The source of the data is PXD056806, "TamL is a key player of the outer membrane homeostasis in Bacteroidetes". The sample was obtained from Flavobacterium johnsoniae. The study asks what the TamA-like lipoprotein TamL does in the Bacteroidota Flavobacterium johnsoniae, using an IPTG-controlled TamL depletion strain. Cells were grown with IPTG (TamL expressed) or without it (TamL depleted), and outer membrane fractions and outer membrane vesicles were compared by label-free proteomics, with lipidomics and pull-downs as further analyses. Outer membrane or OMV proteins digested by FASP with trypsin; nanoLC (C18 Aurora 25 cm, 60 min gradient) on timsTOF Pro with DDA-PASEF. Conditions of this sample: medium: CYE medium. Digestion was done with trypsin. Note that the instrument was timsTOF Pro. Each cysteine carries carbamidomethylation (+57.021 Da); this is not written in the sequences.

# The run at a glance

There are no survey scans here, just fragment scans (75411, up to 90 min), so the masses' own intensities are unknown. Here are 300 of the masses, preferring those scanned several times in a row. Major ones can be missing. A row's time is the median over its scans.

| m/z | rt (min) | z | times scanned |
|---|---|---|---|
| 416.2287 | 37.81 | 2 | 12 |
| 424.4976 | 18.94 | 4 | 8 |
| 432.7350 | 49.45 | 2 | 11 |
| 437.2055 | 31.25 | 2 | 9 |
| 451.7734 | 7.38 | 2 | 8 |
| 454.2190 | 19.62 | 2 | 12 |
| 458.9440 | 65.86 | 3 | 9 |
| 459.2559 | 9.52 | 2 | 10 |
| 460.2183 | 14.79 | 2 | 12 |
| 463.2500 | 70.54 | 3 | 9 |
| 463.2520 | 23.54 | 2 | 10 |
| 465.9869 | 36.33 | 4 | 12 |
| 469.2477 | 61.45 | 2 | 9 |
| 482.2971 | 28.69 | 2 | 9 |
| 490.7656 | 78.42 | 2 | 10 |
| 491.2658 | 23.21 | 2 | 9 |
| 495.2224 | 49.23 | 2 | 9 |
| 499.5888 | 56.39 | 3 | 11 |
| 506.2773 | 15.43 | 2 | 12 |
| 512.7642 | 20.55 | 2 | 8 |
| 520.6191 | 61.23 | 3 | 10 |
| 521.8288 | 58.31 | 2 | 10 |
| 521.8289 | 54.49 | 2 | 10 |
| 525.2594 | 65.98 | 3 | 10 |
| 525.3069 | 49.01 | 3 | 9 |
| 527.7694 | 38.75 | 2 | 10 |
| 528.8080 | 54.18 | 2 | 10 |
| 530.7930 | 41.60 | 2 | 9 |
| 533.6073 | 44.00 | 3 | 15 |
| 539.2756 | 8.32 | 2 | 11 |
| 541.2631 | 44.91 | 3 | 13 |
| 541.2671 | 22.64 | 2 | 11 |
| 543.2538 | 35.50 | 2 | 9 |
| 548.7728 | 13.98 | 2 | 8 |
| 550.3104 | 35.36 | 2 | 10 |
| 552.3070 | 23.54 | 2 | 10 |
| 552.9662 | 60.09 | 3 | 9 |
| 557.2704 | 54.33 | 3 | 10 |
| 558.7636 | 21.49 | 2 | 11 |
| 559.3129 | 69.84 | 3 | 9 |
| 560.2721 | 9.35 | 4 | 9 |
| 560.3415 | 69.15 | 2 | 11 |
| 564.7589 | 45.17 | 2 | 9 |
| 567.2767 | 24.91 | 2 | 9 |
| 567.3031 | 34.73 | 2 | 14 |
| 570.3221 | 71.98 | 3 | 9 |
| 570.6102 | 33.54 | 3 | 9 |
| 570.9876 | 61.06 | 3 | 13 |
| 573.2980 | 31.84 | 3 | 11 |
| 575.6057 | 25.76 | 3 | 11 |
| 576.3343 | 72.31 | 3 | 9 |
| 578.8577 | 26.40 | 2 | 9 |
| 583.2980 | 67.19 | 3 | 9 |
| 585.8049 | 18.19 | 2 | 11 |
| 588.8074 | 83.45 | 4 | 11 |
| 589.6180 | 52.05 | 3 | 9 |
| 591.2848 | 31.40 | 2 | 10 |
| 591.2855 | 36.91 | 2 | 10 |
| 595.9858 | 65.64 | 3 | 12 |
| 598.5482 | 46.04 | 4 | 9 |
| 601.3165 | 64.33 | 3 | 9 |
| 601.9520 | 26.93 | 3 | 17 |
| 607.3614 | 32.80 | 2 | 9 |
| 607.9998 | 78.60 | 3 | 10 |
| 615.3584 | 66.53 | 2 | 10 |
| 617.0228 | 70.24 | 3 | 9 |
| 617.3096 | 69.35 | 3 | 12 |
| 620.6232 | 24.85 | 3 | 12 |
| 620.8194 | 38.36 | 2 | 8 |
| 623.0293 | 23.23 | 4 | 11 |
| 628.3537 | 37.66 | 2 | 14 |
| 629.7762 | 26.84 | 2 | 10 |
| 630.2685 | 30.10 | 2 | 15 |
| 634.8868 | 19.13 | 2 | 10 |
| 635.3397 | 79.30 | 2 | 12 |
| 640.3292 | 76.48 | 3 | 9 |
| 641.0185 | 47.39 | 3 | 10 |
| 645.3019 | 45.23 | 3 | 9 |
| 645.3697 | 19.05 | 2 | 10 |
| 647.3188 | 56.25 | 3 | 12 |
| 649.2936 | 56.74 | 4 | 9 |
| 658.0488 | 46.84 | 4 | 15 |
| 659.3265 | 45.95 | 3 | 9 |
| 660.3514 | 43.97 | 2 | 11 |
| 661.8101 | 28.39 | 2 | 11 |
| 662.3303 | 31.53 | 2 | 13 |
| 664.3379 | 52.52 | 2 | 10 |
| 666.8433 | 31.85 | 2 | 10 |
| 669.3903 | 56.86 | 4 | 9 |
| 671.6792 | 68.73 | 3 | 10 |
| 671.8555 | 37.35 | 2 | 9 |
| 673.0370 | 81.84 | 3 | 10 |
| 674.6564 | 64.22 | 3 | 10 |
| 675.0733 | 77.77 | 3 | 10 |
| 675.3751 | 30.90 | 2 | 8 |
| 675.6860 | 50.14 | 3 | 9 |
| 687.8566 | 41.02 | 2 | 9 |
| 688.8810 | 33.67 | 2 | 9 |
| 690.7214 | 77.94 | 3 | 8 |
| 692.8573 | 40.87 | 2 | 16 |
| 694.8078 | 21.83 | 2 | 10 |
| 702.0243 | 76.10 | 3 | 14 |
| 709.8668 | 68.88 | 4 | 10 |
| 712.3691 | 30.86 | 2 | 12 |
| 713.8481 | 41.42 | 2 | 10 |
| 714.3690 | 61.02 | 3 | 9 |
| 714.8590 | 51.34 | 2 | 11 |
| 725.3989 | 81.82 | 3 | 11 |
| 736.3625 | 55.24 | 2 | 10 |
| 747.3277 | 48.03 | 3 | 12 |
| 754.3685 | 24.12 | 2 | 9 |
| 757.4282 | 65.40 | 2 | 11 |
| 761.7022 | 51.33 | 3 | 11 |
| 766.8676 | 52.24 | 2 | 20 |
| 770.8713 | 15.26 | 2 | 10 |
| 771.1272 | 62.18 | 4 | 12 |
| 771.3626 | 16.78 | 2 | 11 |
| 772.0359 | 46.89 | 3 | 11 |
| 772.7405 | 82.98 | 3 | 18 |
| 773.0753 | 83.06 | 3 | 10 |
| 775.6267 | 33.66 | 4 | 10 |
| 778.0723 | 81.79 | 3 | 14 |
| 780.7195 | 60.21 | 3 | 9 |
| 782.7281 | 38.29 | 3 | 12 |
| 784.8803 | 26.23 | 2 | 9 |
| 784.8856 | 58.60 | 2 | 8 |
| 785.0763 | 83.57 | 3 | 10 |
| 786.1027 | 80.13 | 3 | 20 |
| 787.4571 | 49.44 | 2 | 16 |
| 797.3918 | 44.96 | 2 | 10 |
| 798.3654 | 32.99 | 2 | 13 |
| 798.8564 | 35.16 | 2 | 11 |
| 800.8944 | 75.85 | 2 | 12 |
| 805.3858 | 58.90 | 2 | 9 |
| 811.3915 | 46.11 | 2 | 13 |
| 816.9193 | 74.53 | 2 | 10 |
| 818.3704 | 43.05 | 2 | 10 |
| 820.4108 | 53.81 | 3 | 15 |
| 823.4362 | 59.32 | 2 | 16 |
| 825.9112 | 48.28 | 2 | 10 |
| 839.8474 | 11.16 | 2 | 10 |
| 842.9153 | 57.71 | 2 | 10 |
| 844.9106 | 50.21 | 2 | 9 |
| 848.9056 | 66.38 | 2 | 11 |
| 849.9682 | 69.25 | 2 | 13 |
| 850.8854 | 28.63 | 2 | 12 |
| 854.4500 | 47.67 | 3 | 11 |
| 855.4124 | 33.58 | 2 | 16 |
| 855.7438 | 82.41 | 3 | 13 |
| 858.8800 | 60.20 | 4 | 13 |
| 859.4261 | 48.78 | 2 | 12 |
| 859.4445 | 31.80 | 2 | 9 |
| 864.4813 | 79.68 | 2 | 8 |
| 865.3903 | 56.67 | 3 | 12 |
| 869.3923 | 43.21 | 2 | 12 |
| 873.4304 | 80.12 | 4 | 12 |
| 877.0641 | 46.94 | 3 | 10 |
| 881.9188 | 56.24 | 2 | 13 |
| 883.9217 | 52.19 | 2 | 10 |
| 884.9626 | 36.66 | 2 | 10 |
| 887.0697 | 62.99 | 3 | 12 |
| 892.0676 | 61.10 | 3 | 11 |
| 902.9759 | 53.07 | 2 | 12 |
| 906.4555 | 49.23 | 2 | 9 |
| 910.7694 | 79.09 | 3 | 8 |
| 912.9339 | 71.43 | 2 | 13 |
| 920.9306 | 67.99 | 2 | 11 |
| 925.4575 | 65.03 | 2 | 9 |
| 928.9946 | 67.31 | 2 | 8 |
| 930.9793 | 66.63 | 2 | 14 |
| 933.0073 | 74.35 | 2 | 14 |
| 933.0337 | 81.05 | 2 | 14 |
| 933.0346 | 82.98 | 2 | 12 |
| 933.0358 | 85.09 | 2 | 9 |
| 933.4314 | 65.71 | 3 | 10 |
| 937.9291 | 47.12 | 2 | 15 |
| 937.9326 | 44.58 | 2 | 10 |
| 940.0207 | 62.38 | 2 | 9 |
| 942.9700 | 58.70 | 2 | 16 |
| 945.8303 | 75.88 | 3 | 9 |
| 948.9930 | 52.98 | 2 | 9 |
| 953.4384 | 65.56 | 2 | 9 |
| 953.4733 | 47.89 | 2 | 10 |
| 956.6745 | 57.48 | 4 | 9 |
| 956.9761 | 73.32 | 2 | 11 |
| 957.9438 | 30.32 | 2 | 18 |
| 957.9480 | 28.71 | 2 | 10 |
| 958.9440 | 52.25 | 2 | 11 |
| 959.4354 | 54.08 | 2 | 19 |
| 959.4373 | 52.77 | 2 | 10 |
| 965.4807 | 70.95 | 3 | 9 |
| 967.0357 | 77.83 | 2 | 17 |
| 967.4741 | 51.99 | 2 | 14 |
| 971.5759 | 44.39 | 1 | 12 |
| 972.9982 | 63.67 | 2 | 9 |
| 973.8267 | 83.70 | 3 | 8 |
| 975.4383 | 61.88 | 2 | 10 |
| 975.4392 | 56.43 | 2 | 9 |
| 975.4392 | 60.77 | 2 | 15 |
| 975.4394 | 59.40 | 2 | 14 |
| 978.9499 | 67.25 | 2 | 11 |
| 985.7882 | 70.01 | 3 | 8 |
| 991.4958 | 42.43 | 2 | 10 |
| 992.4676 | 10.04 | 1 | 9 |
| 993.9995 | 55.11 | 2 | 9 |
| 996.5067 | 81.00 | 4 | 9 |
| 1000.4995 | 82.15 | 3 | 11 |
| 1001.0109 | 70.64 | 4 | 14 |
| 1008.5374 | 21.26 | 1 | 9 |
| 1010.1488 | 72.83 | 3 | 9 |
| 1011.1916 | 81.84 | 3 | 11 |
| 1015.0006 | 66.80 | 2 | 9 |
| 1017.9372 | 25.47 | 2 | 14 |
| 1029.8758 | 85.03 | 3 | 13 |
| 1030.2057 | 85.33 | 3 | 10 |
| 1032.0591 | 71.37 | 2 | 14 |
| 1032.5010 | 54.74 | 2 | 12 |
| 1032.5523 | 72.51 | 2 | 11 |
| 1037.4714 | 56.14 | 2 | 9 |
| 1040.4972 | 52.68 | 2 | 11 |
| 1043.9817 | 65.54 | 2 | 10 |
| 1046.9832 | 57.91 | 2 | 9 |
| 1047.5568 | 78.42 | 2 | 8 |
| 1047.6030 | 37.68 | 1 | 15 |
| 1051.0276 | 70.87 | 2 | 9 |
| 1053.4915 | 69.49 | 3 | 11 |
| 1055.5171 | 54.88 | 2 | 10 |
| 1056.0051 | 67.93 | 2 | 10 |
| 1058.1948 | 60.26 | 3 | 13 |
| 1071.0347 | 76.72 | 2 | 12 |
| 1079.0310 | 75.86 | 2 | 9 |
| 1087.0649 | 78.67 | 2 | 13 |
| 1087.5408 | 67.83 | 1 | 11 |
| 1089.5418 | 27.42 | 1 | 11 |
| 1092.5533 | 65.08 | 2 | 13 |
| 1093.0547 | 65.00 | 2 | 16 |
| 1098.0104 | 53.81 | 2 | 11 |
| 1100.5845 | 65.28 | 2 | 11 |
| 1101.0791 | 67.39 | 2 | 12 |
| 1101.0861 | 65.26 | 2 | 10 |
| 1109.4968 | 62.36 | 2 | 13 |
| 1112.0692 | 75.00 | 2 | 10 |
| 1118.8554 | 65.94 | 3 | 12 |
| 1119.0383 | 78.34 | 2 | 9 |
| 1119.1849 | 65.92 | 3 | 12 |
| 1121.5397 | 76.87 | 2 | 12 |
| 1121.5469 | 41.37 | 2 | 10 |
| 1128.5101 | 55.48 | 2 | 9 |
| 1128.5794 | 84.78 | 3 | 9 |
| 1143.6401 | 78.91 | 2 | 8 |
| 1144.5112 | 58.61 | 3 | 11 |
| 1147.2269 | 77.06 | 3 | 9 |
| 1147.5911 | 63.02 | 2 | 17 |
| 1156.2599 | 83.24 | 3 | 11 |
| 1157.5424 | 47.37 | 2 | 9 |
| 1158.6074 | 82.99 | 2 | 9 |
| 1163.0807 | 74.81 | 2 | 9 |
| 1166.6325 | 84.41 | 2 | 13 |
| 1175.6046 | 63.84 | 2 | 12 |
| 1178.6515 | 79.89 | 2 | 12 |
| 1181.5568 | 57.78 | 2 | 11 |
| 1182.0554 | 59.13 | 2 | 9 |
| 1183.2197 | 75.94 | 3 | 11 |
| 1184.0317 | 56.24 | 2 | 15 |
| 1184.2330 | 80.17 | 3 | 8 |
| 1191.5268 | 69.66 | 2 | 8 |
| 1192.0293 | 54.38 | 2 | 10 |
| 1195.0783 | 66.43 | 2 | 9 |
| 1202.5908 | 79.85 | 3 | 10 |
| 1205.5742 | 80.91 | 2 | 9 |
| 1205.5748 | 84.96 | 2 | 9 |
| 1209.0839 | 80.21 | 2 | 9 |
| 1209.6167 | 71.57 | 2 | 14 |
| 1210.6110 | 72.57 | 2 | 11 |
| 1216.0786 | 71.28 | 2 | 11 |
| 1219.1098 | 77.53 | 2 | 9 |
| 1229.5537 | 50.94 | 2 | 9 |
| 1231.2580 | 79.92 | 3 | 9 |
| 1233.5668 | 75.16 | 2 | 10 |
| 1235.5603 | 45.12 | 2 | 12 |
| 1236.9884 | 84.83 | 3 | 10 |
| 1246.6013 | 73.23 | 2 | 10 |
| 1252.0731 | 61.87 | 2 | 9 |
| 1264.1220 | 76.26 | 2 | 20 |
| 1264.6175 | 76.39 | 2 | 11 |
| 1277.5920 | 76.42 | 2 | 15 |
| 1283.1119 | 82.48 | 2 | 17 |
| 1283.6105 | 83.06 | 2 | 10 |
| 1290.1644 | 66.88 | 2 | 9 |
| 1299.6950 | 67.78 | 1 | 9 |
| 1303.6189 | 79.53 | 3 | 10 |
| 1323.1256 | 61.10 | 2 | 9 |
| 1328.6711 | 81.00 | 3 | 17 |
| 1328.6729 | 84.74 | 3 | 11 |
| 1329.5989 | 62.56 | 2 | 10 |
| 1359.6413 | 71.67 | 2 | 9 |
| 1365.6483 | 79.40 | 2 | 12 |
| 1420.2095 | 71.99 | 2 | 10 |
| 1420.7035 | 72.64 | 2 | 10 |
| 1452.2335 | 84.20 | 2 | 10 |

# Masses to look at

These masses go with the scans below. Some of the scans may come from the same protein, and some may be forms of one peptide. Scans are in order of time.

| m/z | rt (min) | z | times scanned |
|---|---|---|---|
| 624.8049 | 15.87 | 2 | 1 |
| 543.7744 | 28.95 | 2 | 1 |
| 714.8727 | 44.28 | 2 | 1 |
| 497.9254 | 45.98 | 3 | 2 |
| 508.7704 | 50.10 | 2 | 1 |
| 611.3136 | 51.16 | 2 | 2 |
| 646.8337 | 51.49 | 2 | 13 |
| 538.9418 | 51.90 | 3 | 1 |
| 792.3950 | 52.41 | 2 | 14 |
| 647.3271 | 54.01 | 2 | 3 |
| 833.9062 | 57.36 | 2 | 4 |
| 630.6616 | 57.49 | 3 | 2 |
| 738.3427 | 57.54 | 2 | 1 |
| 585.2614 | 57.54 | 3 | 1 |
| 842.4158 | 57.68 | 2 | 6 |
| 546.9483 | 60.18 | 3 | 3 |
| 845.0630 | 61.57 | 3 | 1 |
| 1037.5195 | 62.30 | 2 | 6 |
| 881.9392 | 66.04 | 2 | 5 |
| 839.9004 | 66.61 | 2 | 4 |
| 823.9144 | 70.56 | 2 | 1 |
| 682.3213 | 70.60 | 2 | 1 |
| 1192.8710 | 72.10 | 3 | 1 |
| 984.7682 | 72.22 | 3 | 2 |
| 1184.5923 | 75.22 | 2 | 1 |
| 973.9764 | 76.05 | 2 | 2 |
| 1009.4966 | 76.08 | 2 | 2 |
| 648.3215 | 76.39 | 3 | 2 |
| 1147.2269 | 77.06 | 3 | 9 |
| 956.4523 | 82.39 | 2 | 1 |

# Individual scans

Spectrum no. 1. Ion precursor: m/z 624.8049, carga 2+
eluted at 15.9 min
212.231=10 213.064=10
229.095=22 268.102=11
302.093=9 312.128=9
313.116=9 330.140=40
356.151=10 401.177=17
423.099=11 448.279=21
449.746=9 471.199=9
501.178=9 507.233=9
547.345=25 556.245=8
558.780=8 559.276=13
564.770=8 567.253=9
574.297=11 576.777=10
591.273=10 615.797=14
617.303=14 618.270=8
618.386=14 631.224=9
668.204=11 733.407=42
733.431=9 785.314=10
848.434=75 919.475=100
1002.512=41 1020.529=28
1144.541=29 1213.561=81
Best hit: NNTADDAVTTVK (prob. 99%)
Annotated peaks:
y9	919.48
y8	848.43
y7	733.41
y10-H2O	1002.51
b3	330.14
y10	1020.53
y5	547.35
b2	229.10
y4	448.28
b4	401.18
y6	618.39
prec-H2O^2	615.80
y11-NH3^2	559.28
b3-NH3	313.12
b6	631.22
b3-H2O	312.13
y11-H2O^2	558.78

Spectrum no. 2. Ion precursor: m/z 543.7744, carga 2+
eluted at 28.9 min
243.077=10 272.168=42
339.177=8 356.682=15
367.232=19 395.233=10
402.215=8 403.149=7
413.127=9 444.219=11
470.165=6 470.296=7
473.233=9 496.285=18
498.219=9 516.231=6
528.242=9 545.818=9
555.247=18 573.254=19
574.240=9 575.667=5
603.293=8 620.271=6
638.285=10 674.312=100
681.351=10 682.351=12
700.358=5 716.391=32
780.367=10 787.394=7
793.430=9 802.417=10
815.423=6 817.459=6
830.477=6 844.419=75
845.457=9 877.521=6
Best hit: EIGLTEGDPR (prob. 99%)
Annotated peaks:
y6	674.31
y8	844.42
y2	272.17
y5	573.25
b5-H2O	496.29
y5-H2O	555.25
b7-H2O	682.35
y4	444.22
b4-H2O	395.23
y7	787.39
b7	700.36

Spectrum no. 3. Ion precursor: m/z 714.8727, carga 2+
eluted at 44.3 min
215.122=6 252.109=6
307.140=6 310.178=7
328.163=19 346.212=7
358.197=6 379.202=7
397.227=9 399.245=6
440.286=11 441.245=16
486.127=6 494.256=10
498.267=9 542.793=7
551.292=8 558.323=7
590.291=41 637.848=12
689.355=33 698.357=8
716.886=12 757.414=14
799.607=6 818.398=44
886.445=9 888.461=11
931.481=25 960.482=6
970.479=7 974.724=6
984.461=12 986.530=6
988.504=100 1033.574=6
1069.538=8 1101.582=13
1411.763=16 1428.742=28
Best hit: VNNIGLEVETNAR (prob. 99%)
Annotated peaks:
y9	988.50
y7	818.40
y5	590.29
y6	689.36
prec	1428.74
y8	931.48
b3	328.16
b4	441.25
y10	1101.58
b5	498.27
b10	1069.54
y10^2	551.29
y9-H2O	970.48
y10-NH3^2	542.79

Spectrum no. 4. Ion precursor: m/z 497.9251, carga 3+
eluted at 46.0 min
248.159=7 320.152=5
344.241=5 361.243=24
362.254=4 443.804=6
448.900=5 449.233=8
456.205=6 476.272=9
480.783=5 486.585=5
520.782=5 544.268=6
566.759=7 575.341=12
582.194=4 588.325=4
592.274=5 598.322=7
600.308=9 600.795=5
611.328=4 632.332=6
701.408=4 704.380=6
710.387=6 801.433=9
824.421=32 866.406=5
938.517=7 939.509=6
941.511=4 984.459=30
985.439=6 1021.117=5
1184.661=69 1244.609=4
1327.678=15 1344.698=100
Best hit: FCNLRPEVDITK (prob. 99%)
Annotated peaks:
y11	1344.70
y10	1184.66
y3	361.24
y11-NH3	1327.68
y5	575.34
y7	801.43
y4	476.27
y2	248.16
CNLR internal	544.27
y6	704.38
y11^3	448.90
b10	1244.61

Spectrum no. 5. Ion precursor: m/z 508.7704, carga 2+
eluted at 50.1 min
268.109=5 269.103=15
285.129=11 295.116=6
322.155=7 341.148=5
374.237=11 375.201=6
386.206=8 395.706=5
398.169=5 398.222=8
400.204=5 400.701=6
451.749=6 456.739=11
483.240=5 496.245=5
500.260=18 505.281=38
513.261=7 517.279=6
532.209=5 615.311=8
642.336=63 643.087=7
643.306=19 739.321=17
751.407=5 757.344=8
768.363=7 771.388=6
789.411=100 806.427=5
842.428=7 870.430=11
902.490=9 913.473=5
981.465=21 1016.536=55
Best hit: NLFHMNLK (prob. 99%)
Annotated peaks:
y6	789.41
y5	642.34
prec	1016.54
y4	505.28
b5	643.31
prec-NH3^2	500.26
b7	870.43
y3	374.24
y7	902.49
a5	615.31
b6	757.34
b5^2	322.16
a7	842.43
y7^2	451.75
b3	375.20

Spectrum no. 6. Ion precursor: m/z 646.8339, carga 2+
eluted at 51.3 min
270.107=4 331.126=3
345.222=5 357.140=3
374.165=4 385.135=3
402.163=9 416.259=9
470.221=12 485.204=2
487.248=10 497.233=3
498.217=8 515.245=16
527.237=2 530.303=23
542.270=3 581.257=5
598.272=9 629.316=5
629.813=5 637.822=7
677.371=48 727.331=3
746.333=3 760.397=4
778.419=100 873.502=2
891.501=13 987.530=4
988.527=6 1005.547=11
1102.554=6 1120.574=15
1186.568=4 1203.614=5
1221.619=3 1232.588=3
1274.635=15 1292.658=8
Best hit: ATDNLTFNAGLR (prob. 99%)
Annotated peaks:
y7	778.42
y6	677.37
y5	530.30
b5	515.25
y10	1120.57
y8	891.50
y9	1005.55
a5	487.25
b4	402.16
y4	416.26
b5-NH3	498.22
prec	1292.66
prec-H2O^2	637.82
y9-NH3	988.53
y10-H2O	1102.55
y3	345.22
y11-H2O	1203.61
y9-H2O	987.53
a4	374.17
b3-H2O	270.11
b4-NH3	385.14
b7-NH3	746.33
TDN internal	331.13
b5-H2O	497.23
y11	1221.62

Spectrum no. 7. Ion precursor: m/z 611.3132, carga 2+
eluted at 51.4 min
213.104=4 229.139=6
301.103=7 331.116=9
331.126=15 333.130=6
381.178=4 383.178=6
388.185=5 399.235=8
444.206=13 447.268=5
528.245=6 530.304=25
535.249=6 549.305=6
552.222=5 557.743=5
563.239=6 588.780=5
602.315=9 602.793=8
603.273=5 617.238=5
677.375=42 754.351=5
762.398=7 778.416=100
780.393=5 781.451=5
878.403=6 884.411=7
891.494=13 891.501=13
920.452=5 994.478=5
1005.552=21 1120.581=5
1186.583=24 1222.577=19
Against scan 6, the neutral mass is about 71.04 Da lighter. The peaks in common include that scan's y5, y6, y7, y8, y9 and y10. Shifted by that mass: that scan's b4 to 331.13 (b3 here), b5 to 444.21 (b4 here).
Best hit: TDNLTFNAGLR (prob. 99%)
Annotated peaks:
y7	778.42
y6	677.38
y5	530.30
y9	1005.55
b3	331.13
b4	444.21
y8	891.50
prec-H2O^2	602.32
y4-NH3	399.24
prec-NH3^2	602.79
y10	1120.58

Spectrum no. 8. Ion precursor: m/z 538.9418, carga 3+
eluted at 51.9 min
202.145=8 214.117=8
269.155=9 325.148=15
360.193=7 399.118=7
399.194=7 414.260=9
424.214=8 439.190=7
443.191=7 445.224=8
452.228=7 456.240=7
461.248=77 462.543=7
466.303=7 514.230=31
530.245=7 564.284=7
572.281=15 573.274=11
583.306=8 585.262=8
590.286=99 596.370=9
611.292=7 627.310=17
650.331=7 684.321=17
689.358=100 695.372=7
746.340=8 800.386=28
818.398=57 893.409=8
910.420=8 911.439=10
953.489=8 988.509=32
Relative to scan 3, this peptide measures about 186.07 Da heavier. The peaks in common include scan 3's y5, y6, y7 and y9. Shifted by that mass: scan 3's b3 to 514.23 (b5 here), b4 to 627.31 (b6 here).
Best hit: ADVNNIGLEVETNAR (prob. 99%)
Annotated peaks:
y6	689.36
y5	590.29
y4	461.25
y7	818.40
y9	988.51
b5	514.23
y7-H2O	800.39
b6	627.31
b7	684.32
y5-H2O	572.28
y5-NH3	573.27
VN internal	214.12
DVNN internal	443.19
y3	360.19

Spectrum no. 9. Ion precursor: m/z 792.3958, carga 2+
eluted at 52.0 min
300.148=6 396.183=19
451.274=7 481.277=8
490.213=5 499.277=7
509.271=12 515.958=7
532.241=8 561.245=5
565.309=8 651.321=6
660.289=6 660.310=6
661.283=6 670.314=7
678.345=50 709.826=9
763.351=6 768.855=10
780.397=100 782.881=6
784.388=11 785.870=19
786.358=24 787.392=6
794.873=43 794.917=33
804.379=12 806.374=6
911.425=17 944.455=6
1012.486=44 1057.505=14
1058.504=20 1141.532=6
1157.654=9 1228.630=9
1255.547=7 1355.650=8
Best hit: EVGAGLNYTYNNLR (prob. 60%) / something else (prob. 40%)
Annotated peaks:
y6	780.40
y12^2	678.35
b5-H2O	396.18
y8	1057.51
b6-H2O	509.27
b8	804.38
y12	1355.65

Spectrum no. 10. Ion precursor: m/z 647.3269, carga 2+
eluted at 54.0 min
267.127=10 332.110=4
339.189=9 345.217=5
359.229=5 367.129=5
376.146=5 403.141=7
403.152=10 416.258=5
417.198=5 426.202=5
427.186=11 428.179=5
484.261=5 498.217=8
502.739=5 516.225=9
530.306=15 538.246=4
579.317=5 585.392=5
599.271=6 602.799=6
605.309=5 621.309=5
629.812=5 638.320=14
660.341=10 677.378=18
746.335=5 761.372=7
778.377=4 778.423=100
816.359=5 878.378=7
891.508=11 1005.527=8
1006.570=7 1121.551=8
Against scan 6, this peptide measures about 0.99 Da heavier. Recurring here: that scan's y3, y4, y5, y6, y7 and y8. Shifted by that mass: that scan's b4 to 403.14, b5 to 516.23, y10 to 1121.55.
Best hit: ATDN[Deamidated]LTFNAGLR (prob. 90%)
Annotated peaks:
y7	778.42
y6	677.38
y5	530.31
prec-H2O^2	638.32
y8	891.51
y6-NH3	660.34
y6^2	339.19
b5	516.23
y10	1121.55
b5-H2O	498.22
b4	403.14
b8	878.38
b6-H2O	599.27
y11-H2O^2	602.80
y3	345.22
y4	416.26
b7-H2O	746.34

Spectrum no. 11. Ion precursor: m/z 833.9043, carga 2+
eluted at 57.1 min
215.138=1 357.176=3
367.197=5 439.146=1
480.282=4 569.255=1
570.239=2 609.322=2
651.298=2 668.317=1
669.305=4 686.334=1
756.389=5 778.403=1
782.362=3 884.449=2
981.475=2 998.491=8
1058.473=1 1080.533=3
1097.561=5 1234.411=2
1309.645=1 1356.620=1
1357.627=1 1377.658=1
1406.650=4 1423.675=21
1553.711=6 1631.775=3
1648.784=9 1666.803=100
Best hit: LEN[Ammonia-loss]TEVNQFELGYK (prob. 50%) / something else (prob. 50%)
Annotated peaks:
y8	998.49
y13	1553.71
y3	367.20
y6	756.39
y9	1097.56
y4	480.28
b6	669.31
y12-H2O	1406.65
y9-NH3	1080.53
y8-NH3	981.48
y5	609.32
y7	884.45
b6-H2O	651.30
b5	570.24
b12	1357.63
a2	215.14
b9	1058.47
y11-H2O	1309.65

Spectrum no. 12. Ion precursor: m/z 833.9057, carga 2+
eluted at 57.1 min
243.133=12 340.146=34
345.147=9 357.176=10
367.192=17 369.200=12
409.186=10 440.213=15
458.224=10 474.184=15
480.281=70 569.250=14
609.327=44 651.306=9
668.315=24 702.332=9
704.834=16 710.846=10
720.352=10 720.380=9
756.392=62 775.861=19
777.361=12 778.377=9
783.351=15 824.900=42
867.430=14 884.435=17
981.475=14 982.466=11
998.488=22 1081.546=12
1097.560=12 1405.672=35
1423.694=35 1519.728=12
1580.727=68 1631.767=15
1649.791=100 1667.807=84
Best hit: not identified

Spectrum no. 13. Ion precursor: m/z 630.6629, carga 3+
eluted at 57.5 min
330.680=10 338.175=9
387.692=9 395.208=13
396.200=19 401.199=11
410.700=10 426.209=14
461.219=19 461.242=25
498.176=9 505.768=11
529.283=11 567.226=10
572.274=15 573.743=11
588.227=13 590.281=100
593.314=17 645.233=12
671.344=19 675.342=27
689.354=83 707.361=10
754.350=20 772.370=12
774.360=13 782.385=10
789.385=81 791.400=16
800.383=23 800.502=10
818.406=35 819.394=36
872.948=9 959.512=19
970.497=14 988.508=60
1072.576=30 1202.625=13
Against scan 8, this peptide measures about 275.16 Da heavier. Recurring here: that scan's y4, y5, y6, y7 and y9. Moved by the same mass: scan 8's b5 to 789.39 (b7 here).
Best hit: KFADVNNIGLEVETNAR (prob. 99%)
Annotated peaks:
y5	590.28
y6	689.35
b7	789.39
y9	988.51
y7	818.41
b10	1072.58
b6	675.34
y4	461.24
y7-H2O	800.38
y6-H2O	671.34
y5-H2O	572.27
y9-H2O	970.50
b7-NH3	772.37
b6^2	338.18

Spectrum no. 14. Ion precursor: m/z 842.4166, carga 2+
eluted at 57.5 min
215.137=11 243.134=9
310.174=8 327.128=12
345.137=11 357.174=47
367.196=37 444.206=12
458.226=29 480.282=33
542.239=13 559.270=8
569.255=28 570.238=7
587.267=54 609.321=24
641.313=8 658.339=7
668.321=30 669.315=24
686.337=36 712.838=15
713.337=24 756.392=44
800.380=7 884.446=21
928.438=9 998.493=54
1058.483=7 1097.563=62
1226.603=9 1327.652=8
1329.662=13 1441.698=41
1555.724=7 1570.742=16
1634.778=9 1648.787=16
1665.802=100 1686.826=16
Best hit: LENTEVNQFELGYK (prob. 99%)
Annotated peaks:
y9	1097.56
y8	998.49
b5	587.27
b3	357.17
y6	756.39
y12	1441.70
y3	367.20
b6	686.34
y4	480.28
b6-H2O	668.32
b4	458.23
b5-H2O	569.26
b6-NH3	669.32
y5	609.32
y12-NH3^2+i	713.34
y7	884.45
y13	1570.74
y12-NH3^2	712.84
NTEV internal	444.21
a2	215.14
b8	928.44
b2	243.13
y10	1226.60
a5	559.27
y11	1327.65
y2	310.17
b7	800.38
b9-NH3	1058.48
a6	658.34
b5-NH3	570.24

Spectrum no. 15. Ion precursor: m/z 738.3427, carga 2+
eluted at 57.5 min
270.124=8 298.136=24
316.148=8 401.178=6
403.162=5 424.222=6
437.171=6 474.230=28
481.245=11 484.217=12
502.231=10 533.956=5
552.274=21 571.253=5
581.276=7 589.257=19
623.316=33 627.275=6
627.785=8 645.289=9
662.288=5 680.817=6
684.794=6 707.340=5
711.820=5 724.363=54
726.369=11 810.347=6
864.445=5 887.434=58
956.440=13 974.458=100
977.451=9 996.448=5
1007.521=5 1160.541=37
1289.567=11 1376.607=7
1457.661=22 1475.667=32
Best hit: VSEWSYTAAGNYK (prob. 99%)
Annotated peaks:
y9	974.46
y8	887.43
y7	724.36
y10	1160.54
y6	623.32
b3-H2O	298.14
y5	552.27
b5	589.26
y9-H2O	956.44
b4-H2O	484.22
y4	481.25
y11	1289.57
b4	502.23
y11^2	645.29
b9-H2O	977.45
b3	316.15
y12	1376.61
y3	424.22
b5-H2O	571.25
y7-NH3	707.34
SEW internal	403.16

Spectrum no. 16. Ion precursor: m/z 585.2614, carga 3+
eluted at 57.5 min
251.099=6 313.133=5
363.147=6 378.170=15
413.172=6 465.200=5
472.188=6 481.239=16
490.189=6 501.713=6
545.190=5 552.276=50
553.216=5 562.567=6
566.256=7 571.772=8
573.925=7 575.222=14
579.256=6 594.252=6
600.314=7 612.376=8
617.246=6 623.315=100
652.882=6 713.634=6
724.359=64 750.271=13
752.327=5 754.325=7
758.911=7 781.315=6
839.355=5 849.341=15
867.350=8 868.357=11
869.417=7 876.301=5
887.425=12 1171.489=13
Compared with scan 15, this peptide measures about 278.09 Da heavier. The peaks in common include that scan's y4, y5, y6, y7 and y8. Moved by the same mass: that scan's b3 to 594.25 (b5 here), b5 to 867.35 (b7 here).
Best hit: YDVSEWSYTAAGNYK (prob. 99%)
Annotated peaks:
y6	623.32
y7	724.36
y5	552.28
y4	481.24
b7-H2O	849.34
b3	378.17
y8	887.43
b7	867.35
y10-H2O^2	571.77
y8-H2O	869.42
prec-H2O^3	579.26
b5	594.25
a2	251.10
a7	839.36
b4	465.20

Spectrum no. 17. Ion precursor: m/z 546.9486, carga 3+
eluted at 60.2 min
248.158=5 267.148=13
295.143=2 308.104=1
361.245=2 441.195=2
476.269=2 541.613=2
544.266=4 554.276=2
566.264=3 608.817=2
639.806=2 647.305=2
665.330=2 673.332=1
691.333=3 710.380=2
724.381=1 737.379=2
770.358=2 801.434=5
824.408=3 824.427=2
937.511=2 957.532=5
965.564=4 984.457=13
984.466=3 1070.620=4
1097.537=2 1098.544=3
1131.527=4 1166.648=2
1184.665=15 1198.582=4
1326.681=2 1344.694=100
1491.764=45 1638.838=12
Compared with scan 4, the neutral mass is about 147.07 Da heavier. Recurring here: scan 4's y2, y3, y4, y7, y10 and y11.
Best hit: FFCNLRPEVDITK (prob. 99%)
Annotated peaks:
y11	1344.69
y12	1491.76
y10	1184.67
a2	267.15
prec	1638.84
y7	801.43
y8	957.53
y2	248.16
y9	1070.62
CNLR internal	544.27
y11-H2O	1326.68
y10-H2O	1166.65
y4	476.27
y3	361.25
b2	295.14
PEVD internal	441.20
y12-H2O^2	737.38
b10^2	639.81
FC internal	308.10

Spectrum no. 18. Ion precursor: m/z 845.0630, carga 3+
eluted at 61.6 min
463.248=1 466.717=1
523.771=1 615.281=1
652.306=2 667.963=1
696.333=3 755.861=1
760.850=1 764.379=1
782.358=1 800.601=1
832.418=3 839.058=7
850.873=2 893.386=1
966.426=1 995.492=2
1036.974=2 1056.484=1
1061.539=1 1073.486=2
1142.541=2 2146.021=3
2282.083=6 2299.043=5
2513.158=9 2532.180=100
Best hit: YSHGFRSPIEESFYDNAANLSK via the M+1 peak (prob. 90%)
Annotated peaks:
prec	2532.18
prec-NH3^3	839.06
y20	2282.08
b20	2299.04
y8	832.42
b14^2	850.87
b11^2	652.31
y10	1142.54
y9	995.49
b13-NH3^2	760.85
b8^2	466.72

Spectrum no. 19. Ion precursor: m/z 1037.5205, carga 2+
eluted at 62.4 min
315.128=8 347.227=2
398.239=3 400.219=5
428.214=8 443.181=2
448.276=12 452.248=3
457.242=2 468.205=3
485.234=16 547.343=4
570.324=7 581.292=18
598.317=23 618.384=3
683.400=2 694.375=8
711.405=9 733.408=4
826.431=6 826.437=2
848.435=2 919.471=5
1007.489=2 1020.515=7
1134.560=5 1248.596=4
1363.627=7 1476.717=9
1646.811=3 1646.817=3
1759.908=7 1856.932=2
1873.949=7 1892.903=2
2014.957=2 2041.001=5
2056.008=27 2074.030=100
Against scan 1, the neutral mass is about 825.43 Da heavier. Recurring here: scan 1's y4, y5, y6, y7, y8, y9 and y10.
Best hit: AENLGILDNNTADDAVTTVK (prob. 99%)
Annotated peaks:
prec	2074.03
b6	598.32
b6-NH3	581.29
b5	485.23
y4	448.28
y14	1476.72
b7	711.41
b4	428.21
b3	315.13
b7-NH3	694.38
y17	1759.91
a6	570.32
y10	1020.52
y18	1873.95
y13	1363.63
b8	826.43
a4	400.22
y9	919.47
y11	1134.56
y5	547.34
y12	1248.60
y7	733.41
y16	1646.82
b5-NH3	468.21
y6	618.38
NLGI internal	398.24
y18-NH3	1856.93
y3	347.23
y8	848.44
a5	457.24

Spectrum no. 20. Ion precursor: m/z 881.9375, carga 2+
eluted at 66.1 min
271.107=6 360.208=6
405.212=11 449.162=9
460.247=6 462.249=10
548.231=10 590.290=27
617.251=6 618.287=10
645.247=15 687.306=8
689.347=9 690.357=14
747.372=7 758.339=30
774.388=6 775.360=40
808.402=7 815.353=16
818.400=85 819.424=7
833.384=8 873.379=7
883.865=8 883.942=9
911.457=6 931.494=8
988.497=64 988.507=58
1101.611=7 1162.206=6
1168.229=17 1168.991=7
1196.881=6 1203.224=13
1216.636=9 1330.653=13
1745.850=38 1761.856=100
Relative to scan 13, the neutral mass is about 127.11 Da lighter. Shared peaks include that scan's y5, y6, y7 and y9. Moved by the same mass: that scan's b6 to 548.23 (b5 here).
Best hit: FADVN[Deamidated]NIGLEVETNAR (prob. 90%) / FADVNN[Deamidated]IGLEVETNAR (prob. 10%)
Annotated peaks for the first candidate:
y7	818.40
y9	988.51
b7	775.36
b7-NH3	758.34
y5	590.29
b8-NH3	815.35
b6-NH3	645.25
y12	1330.65
b5	548.23
y6	689.35
y8	931.49
y10	1101.61
a7	747.37
y15^2	808.40

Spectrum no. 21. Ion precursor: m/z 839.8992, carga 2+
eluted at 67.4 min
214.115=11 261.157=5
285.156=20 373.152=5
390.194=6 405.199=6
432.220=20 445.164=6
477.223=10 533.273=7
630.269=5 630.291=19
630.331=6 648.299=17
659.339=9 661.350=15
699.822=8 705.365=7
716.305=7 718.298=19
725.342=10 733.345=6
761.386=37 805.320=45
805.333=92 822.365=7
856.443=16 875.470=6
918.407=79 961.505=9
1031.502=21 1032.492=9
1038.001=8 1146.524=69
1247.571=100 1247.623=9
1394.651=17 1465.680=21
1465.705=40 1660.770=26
Best hit: NVAFTDILSDGS[Dehydrated]SENK (prob. 40%) / NVAFTDILSD[Dehydrated]GSSENK (prob. 35%) / NVAFTDILSDGSS[Dehydrated]ENK (prob. 10%) / something else (prob. 15%)
Annotated peaks for the first candidate:
y12	1247.57
y8	805.33
y9	918.41
y11	1146.52
b7	761.39
y14	1465.68
y10	1031.50
b3	285.16
b4	432.22
b6-H2O	630.29
y7	718.30
y13	1394.65
b6	648.30
b8-H2O	856.44
b2	214.12
y4	477.22
b9	961.51
b5	533.27
y14^2	733.35
y3	390.19
y2	261.16

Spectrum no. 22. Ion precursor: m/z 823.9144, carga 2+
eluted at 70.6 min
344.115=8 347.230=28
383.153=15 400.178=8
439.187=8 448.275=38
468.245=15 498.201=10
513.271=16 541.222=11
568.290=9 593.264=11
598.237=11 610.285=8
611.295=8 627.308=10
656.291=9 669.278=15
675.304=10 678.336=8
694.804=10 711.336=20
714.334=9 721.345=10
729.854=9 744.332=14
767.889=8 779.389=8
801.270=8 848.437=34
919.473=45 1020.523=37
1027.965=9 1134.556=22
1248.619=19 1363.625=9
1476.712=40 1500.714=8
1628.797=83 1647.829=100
Compared with scan 1, this peptide measures about 398.22 Da heavier. Recurring here: that scan's y4, y8, y9 and y10. Moved by the same mass: that scan's b2 to 627.31 (b6 here).
Best hit: GILDNNTADDAVTTVK (prob. 99%)
Annotated peaks:
y9	919.47
y14	1476.71
y4	448.28
y10	1020.52
y8	848.44
y3	347.23
y11	1134.56
b7-NH3	711.34
y12	1248.62
b5	513.27
b6	627.31
y14-H2O^2	729.85
y13	1363.63
b15	1500.71
b6-NH3	610.29

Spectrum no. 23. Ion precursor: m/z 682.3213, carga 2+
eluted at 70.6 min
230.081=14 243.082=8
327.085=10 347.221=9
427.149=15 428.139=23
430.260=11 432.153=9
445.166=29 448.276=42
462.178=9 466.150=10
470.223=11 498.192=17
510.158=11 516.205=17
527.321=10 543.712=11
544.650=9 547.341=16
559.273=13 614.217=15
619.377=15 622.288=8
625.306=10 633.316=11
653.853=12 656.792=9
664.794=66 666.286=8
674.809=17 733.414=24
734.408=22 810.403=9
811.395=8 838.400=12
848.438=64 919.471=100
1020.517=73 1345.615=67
Relative to scan 1, this peptide measures about 115.03 Da heavier. Shared peaks include that scan's y4, y5, y7, y8, y9 and y10. Shifted by that mass: that scan's b3 to 445.17 (b4 here), b4 to 516.21 (b5 here).
Best hit: DNNTADDAVTTVK (prob. 99%)
Annotated peaks:
y9	919.47
y10	1020.52
y8	848.44
y4	448.28
b4	445.17
y7	733.41
b4-NH3	428.14
b5	516.21
b5-H2O	498.19
y5	547.34
b4-H2O	427.15
b2	230.08
y11-NH3^2	559.27
y4-H2O	430.26

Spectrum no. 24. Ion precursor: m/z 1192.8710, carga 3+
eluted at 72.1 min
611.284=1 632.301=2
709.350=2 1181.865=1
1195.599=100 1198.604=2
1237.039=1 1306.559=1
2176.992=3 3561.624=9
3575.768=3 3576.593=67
Best hit: NFTFTVQKPEYDNFTGTNADGSTFDFNGNTAR (prob. 60%) / something else (prob. 40%)
Annotated peaks:
prec	3576.59
y6	632.30
b5	611.28

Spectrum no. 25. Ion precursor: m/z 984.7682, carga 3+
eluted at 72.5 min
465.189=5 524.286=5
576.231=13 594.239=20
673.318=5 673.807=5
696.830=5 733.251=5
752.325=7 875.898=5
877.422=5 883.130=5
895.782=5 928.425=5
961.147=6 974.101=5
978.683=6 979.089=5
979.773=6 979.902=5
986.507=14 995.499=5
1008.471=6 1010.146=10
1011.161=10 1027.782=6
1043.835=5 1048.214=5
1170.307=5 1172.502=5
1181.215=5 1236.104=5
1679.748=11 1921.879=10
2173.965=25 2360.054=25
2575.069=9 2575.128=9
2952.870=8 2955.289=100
Best hit: YDVSEWSYTAAGNYKFNDN[Deamidated]MASYVR (prob. 40%) / YDVSEWSYTAAGNYKFN[Deamidated]DNMASYVR (prob. 35%) / YDVSEWSYTAAGN[Deamidated]YKFNDNMASYVR (prob. 5%) / something else (prob. 20%)
Annotated peaks for the first candidate:
b5	594.24
b5-H2O	576.23
y14	1679.75
y22	2575.13
y15^2	875.90
y11^2	673.32
b4	465.19
prec-NH3^3	979.09
y4	524.29

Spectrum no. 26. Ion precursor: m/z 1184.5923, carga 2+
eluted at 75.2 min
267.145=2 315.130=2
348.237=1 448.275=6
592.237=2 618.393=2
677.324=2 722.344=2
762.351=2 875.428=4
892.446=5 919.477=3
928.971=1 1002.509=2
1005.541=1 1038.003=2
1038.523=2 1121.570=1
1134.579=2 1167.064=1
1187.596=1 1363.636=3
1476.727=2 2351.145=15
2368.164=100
Compared with scan 19, this peptide measures about 294.14 Da heavier. Recurring here: scan 19's y4, y6, y9, y11, y13 and y14. Shifted by that mass: that scan's b4 to 722.34 (b6 here), b6 to 892.45 (b8 here), b7 to 1005.54 (b9 here).
Best hit: FFAENLGILDNNTADDAVTTVK (prob. 90%)
Annotated peaks:
prec	2368.16
y4	448.28
b8	892.45
b8-NH3	875.43
y13	1363.64
y9	919.48
b7-NH3	762.35
y6	618.39
y14	1476.73
AEN internal	315.13
y11	1134.58
b6	722.34
y10-H2O	1002.51
a2	267.15
b5-NH3	592.24
b9	1005.54
y18-NH3^2	928.97

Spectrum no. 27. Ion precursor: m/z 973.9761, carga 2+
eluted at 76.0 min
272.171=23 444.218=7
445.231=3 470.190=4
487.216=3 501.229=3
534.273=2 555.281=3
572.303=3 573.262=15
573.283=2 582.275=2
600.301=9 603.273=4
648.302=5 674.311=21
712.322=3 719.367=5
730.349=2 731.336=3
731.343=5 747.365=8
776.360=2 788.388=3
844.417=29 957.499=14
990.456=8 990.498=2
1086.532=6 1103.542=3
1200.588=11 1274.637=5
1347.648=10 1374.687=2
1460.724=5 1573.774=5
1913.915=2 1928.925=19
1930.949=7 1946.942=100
Compared with scan 2, this peptide measures about 860.40 Da heavier. Shared peaks include scan 2's y2, y4, y5, y6 and y8.
Best hit: VDASNLFNEIGLTEGDPR (prob. 99%)
Annotated peaks:
prec	1946.94
y8	844.42
y2	272.17
y6	674.31
y5	573.26
y9	957.50
y11	1200.59
y12	1347.65
b6	600.30
b9	990.46
b7	747.37
y4	444.22
y10	1086.53
a7	719.37
y13	1460.72
b5-NH3	470.19
b5	487.22
a6	572.30
b10	1103.54
b7-NH3	730.35
b13	1374.69

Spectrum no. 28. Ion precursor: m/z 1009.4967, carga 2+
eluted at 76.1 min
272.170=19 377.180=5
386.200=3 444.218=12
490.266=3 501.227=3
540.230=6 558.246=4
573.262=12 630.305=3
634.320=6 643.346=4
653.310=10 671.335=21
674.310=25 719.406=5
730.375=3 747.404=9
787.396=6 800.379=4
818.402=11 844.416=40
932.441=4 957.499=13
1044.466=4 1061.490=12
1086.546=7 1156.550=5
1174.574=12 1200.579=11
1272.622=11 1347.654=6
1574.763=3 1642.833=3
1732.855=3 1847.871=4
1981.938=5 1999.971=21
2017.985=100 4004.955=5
Compared with scan 27, the neutral mass is about 71.04 Da heavier. Recurring here: scan 27's y4, y5, y6, y8, y9, y10, y11 and y12. Moved by the same mass: scan 27's b5 to 558.25 (b6 here), b6 to 671.34 (b7 here), b7 to 818.40 (b8 here), b9 to 1061.49 (b10 here), b10 to 1174.57 (b11 here).
Best hit: AVDASNLFNEIGLTEGDPR (prob. 99%)
Annotated peaks:
prec	2017.99
y8	844.42
y6	674.31
b7	671.34
y2	272.17
y9	957.50
y4	444.22
b10	1061.49
y5	573.26
b11	1174.57
y11	1200.58
b8	818.40
y10	1086.55
y7	787.40
y12	1347.65
b11-H2O	1156.55
b10-NH3	1044.47
b6	558.25
y17	1847.87
b9	932.44
ASNL internal	386.20
y16	1732.86
b15	1574.76

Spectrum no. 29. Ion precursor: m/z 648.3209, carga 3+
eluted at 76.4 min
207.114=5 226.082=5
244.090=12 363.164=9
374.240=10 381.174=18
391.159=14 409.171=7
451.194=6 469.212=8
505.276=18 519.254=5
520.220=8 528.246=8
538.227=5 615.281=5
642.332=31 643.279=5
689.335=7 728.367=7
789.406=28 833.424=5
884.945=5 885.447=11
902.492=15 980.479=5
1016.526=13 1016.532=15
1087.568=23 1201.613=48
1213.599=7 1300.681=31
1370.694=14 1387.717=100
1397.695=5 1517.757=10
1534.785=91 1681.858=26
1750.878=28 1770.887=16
Against scan 5, this peptide measures about 926.41 Da heavier. Recurring here: scan 5's y3, y4, y5, y6 and y7.
Best hit: SSSFFSVNANLFHMNLK (prob. 99%)
Annotated peaks:
y12	1387.72
y13	1534.79
y10	1201.61
y5	642.33
y11	1300.68
y15-H2O	1750.88
y6	789.41
y14	1681.86
y9	1087.57
a4	381.17
y4	505.28
y8	1016.53
y7	902.49
y12-NH3	1370.69
b4-H2O	391.16
b3-H2O	244.09
y15^2+i	885.45
y3	374.24
y13-NH3	1517.76
b4	409.17
y15^2	884.95
a6	615.28
b6	643.28
b5-H2O	538.23

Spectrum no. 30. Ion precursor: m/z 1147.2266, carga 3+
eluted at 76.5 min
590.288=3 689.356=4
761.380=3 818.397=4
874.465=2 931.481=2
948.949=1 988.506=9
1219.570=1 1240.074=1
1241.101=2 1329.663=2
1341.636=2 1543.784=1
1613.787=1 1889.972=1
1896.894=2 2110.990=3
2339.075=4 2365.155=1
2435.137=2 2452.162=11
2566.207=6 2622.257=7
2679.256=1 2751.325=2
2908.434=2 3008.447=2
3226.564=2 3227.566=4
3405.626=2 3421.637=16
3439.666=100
Relative to scan 13, the neutral mass is about 1549.69 Da heavier. The peaks in common include that scan's y5, y6, y7 and y9. Moved by the same mass: that scan's b7 to 2339.08 (b22 here), b10 to 2622.26 (b25 here).
Best hit: NVAFTDILSDGSSENKFADVNNIGLEVETNAR (prob. 90%)
Annotated peaks:
prec	3439.67
b23	2452.16
y9	988.51
b25	2622.26
y24	2566.21
y30+i	3227.57
y7	818.40
b22	2339.08
y6	689.36
b20	2110.99
b7	761.38
y5	590.29
y12	1329.66
b8	874.47
b18	1896.89
b23-NH3	2435.14
y28	3008.45
y8	931.48
b26	2751.33
y30	3226.56
y17	1889.97
y30^2	1613.79
y14	1543.78
y25	2679.26
b18^2	948.95
y23^2	1240.07

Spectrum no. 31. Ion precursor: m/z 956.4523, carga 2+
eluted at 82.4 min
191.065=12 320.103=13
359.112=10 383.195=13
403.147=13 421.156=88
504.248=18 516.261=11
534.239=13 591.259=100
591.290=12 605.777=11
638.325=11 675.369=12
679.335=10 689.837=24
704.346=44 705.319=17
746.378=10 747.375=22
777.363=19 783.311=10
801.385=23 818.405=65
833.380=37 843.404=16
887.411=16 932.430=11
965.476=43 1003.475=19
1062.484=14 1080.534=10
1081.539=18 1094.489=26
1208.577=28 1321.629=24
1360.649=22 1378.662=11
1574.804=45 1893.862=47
Best hit: FAVDASNLFNEIGLTEGD (prob. 99%)
Annotated peaks:
y6	591.26
y4	421.16
b8	818.41
b15-H2O	1574.80
y7	704.35
b9	965.48
y8	833.38
b11	1208.58
y10	1094.49
b12	1321.63
b8-NH3	801.39
b13-H2O	1360.65
b5	504.25
b7	705.32
b10-NH3	1062.48
y3	320.10
y4-H2O	403.15
y5	534.24
y2	191.07
b13	1378.66

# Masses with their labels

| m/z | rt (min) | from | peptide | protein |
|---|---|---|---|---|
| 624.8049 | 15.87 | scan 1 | NNTADDAVTTVK | Outer membrane receptor proteins, mostly Fe transport (A0A1M5H4G5) |
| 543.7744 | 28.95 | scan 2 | EIGLTEGDPR | Outer membrane receptor proteins, mostly Fe transport (A0A1M5H4G5) |
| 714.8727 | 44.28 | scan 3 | VNNIGLEVETNAR | Outer membrane receptor proteins, mostly Fe transport (A0A1M5H4G5) |
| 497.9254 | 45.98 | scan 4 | FCNLRPEVDITK | Outer membrane receptor proteins, mostly Fe transport (A0A1M5H4G5) |
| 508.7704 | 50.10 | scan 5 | NLFHMNLK | Outer membrane receptor proteins, mostly Fe transport (A0A1M5H4G5) |
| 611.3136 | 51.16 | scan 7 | TDNLTFNAGLR | Outer membrane receptor proteins, mostly Fe transport (A0A1M5H4G5) |
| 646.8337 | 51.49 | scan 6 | ATDNLTFNAGLR | Outer membrane receptor proteins, mostly Fe transport (A0A1M5H4G5) |
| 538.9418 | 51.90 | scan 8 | ADVNNIGLEVETNAR | Outer membrane receptor proteins, mostly Fe transport (A0A1M5H4G5) |
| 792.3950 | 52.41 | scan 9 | EVGAGLNYTYNNLR (uncertain) | Outer membrane receptor proteins, mostly Fe transport (A0A1M5H4G5), if the peptide is right |
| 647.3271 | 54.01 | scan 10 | ATDN[Deamidated]LTFNAGLR | Outer membrane receptor proteins, mostly Fe transport (A0A1M5H4G5) |
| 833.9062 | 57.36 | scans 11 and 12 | LEN[Ammonia-loss]TEVNQFELGYK (uncertain) | Outer membrane receptor proteins, mostly Fe transport (A0A1M5H4G5), if the peptide is right |
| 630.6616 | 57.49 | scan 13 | KFADVNNIGLEVETNAR | Outer membrane receptor proteins, mostly Fe transport (A0A1M5H4G5) |
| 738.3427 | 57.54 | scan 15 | VSEWSYTAAGNYK | Outer membrane receptor proteins, mostly Fe transport (A0A1M5H4G5) |
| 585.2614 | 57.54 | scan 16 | YDVSEWSYTAAGNYK | Outer membrane receptor proteins, mostly Fe transport (A0A1M5H4G5) |
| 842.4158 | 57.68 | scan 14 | LENTEVNQFELGYK | Outer membrane receptor proteins, mostly Fe transport (A0A1M5H4G5) |
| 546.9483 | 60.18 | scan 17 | FFCNLRPEVDITK | Outer membrane receptor proteins, mostly Fe transport (A0A1M5H4G5) |
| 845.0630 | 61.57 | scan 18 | YSHGFRSPIEESFYDNAANLSK via the M+1 peak | Outer membrane receptor proteins, mostly Fe transport (A0A1M5H4G5) |
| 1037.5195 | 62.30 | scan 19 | AENLGILDNNTADDAVTTVK | Outer membrane receptor proteins, mostly Fe transport (A0A1M5H4G5) |
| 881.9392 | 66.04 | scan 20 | FADVN[Deamidated]NIGLEVETNAR (site uncertain) | Outer membrane receptor proteins, mostly Fe transport (A0A1M5H4G5) |
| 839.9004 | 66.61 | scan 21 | NVAFTDILSDGS[Dehydrated]SENK (site uncertain) | Outer membrane receptor proteins, mostly Fe transport (A0A1M5H4G5) |
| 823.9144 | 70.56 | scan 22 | GILDNNTADDAVTTVK | Outer membrane receptor proteins, mostly Fe transport (A0A1M5H4G5) |
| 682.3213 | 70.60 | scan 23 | DNNTADDAVTTVK | Outer membrane receptor proteins, mostly Fe transport (A0A1M5H4G5) |
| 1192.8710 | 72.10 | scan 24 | NFTFTVQKPEYDNFTGTNADGSTFDFNGNTAR (uncertain) | Outer membrane receptor proteins, mostly Fe transport (A0A1M5H4G5), if the peptide is right |
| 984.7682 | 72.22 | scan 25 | YDVSEWSYTAAGNYKFNDN[Deamidated]MASYVR (only a guess) | Outer membrane receptor proteins, mostly Fe transport (A0A1M5H4G5), if the peptide is right |
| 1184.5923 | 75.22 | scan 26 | FFAENLGILDNNTADDAVTTVK | Outer membrane receptor proteins, mostly Fe transport (A0A1M5H4G5) |
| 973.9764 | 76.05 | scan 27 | VDASNLFNEIGLTEGDPR | Outer membrane receptor proteins, mostly Fe transport (A0A1M5H4G5) |
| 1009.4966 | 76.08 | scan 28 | AVDASNLFNEIGLTEGDPR | Outer membrane receptor proteins, mostly Fe transport (A0A1M5H4G5) |
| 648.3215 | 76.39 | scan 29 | SSSFFSVNANLFHMNLK | Outer membrane receptor proteins, mostly Fe transport (A0A1M5H4G5) |
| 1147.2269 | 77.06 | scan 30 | NVAFTDILSDGSSENKFADVNNIGLEVETNAR | Outer membrane receptor proteins, mostly Fe transport (A0A1M5H4G5) |
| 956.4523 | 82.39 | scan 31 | FAVDASNLFNEIGLTEGD | Outer membrane receptor proteins, mostly Fe transport (A0A1M5H4G5) |

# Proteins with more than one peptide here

- Scans 1, 2, 3, 4, 5, 6, 7, 8, 10, 13, 14, 15, 16, 17, 18, 19, 20, 21, 22, 23, 26, 27, 28, 29, 30 and 31: 25 peptides of Outer membrane receptor proteins, mostly Fe transport (SAMN05444388_101690, A0A1M5H4G5). These scans cover residues 568-579, 594-615, 624-638, 649-684, 686-734, 777-789 and 832-851 of its 879 residues. Scans 9, 11, 24 and 25 may belong here too.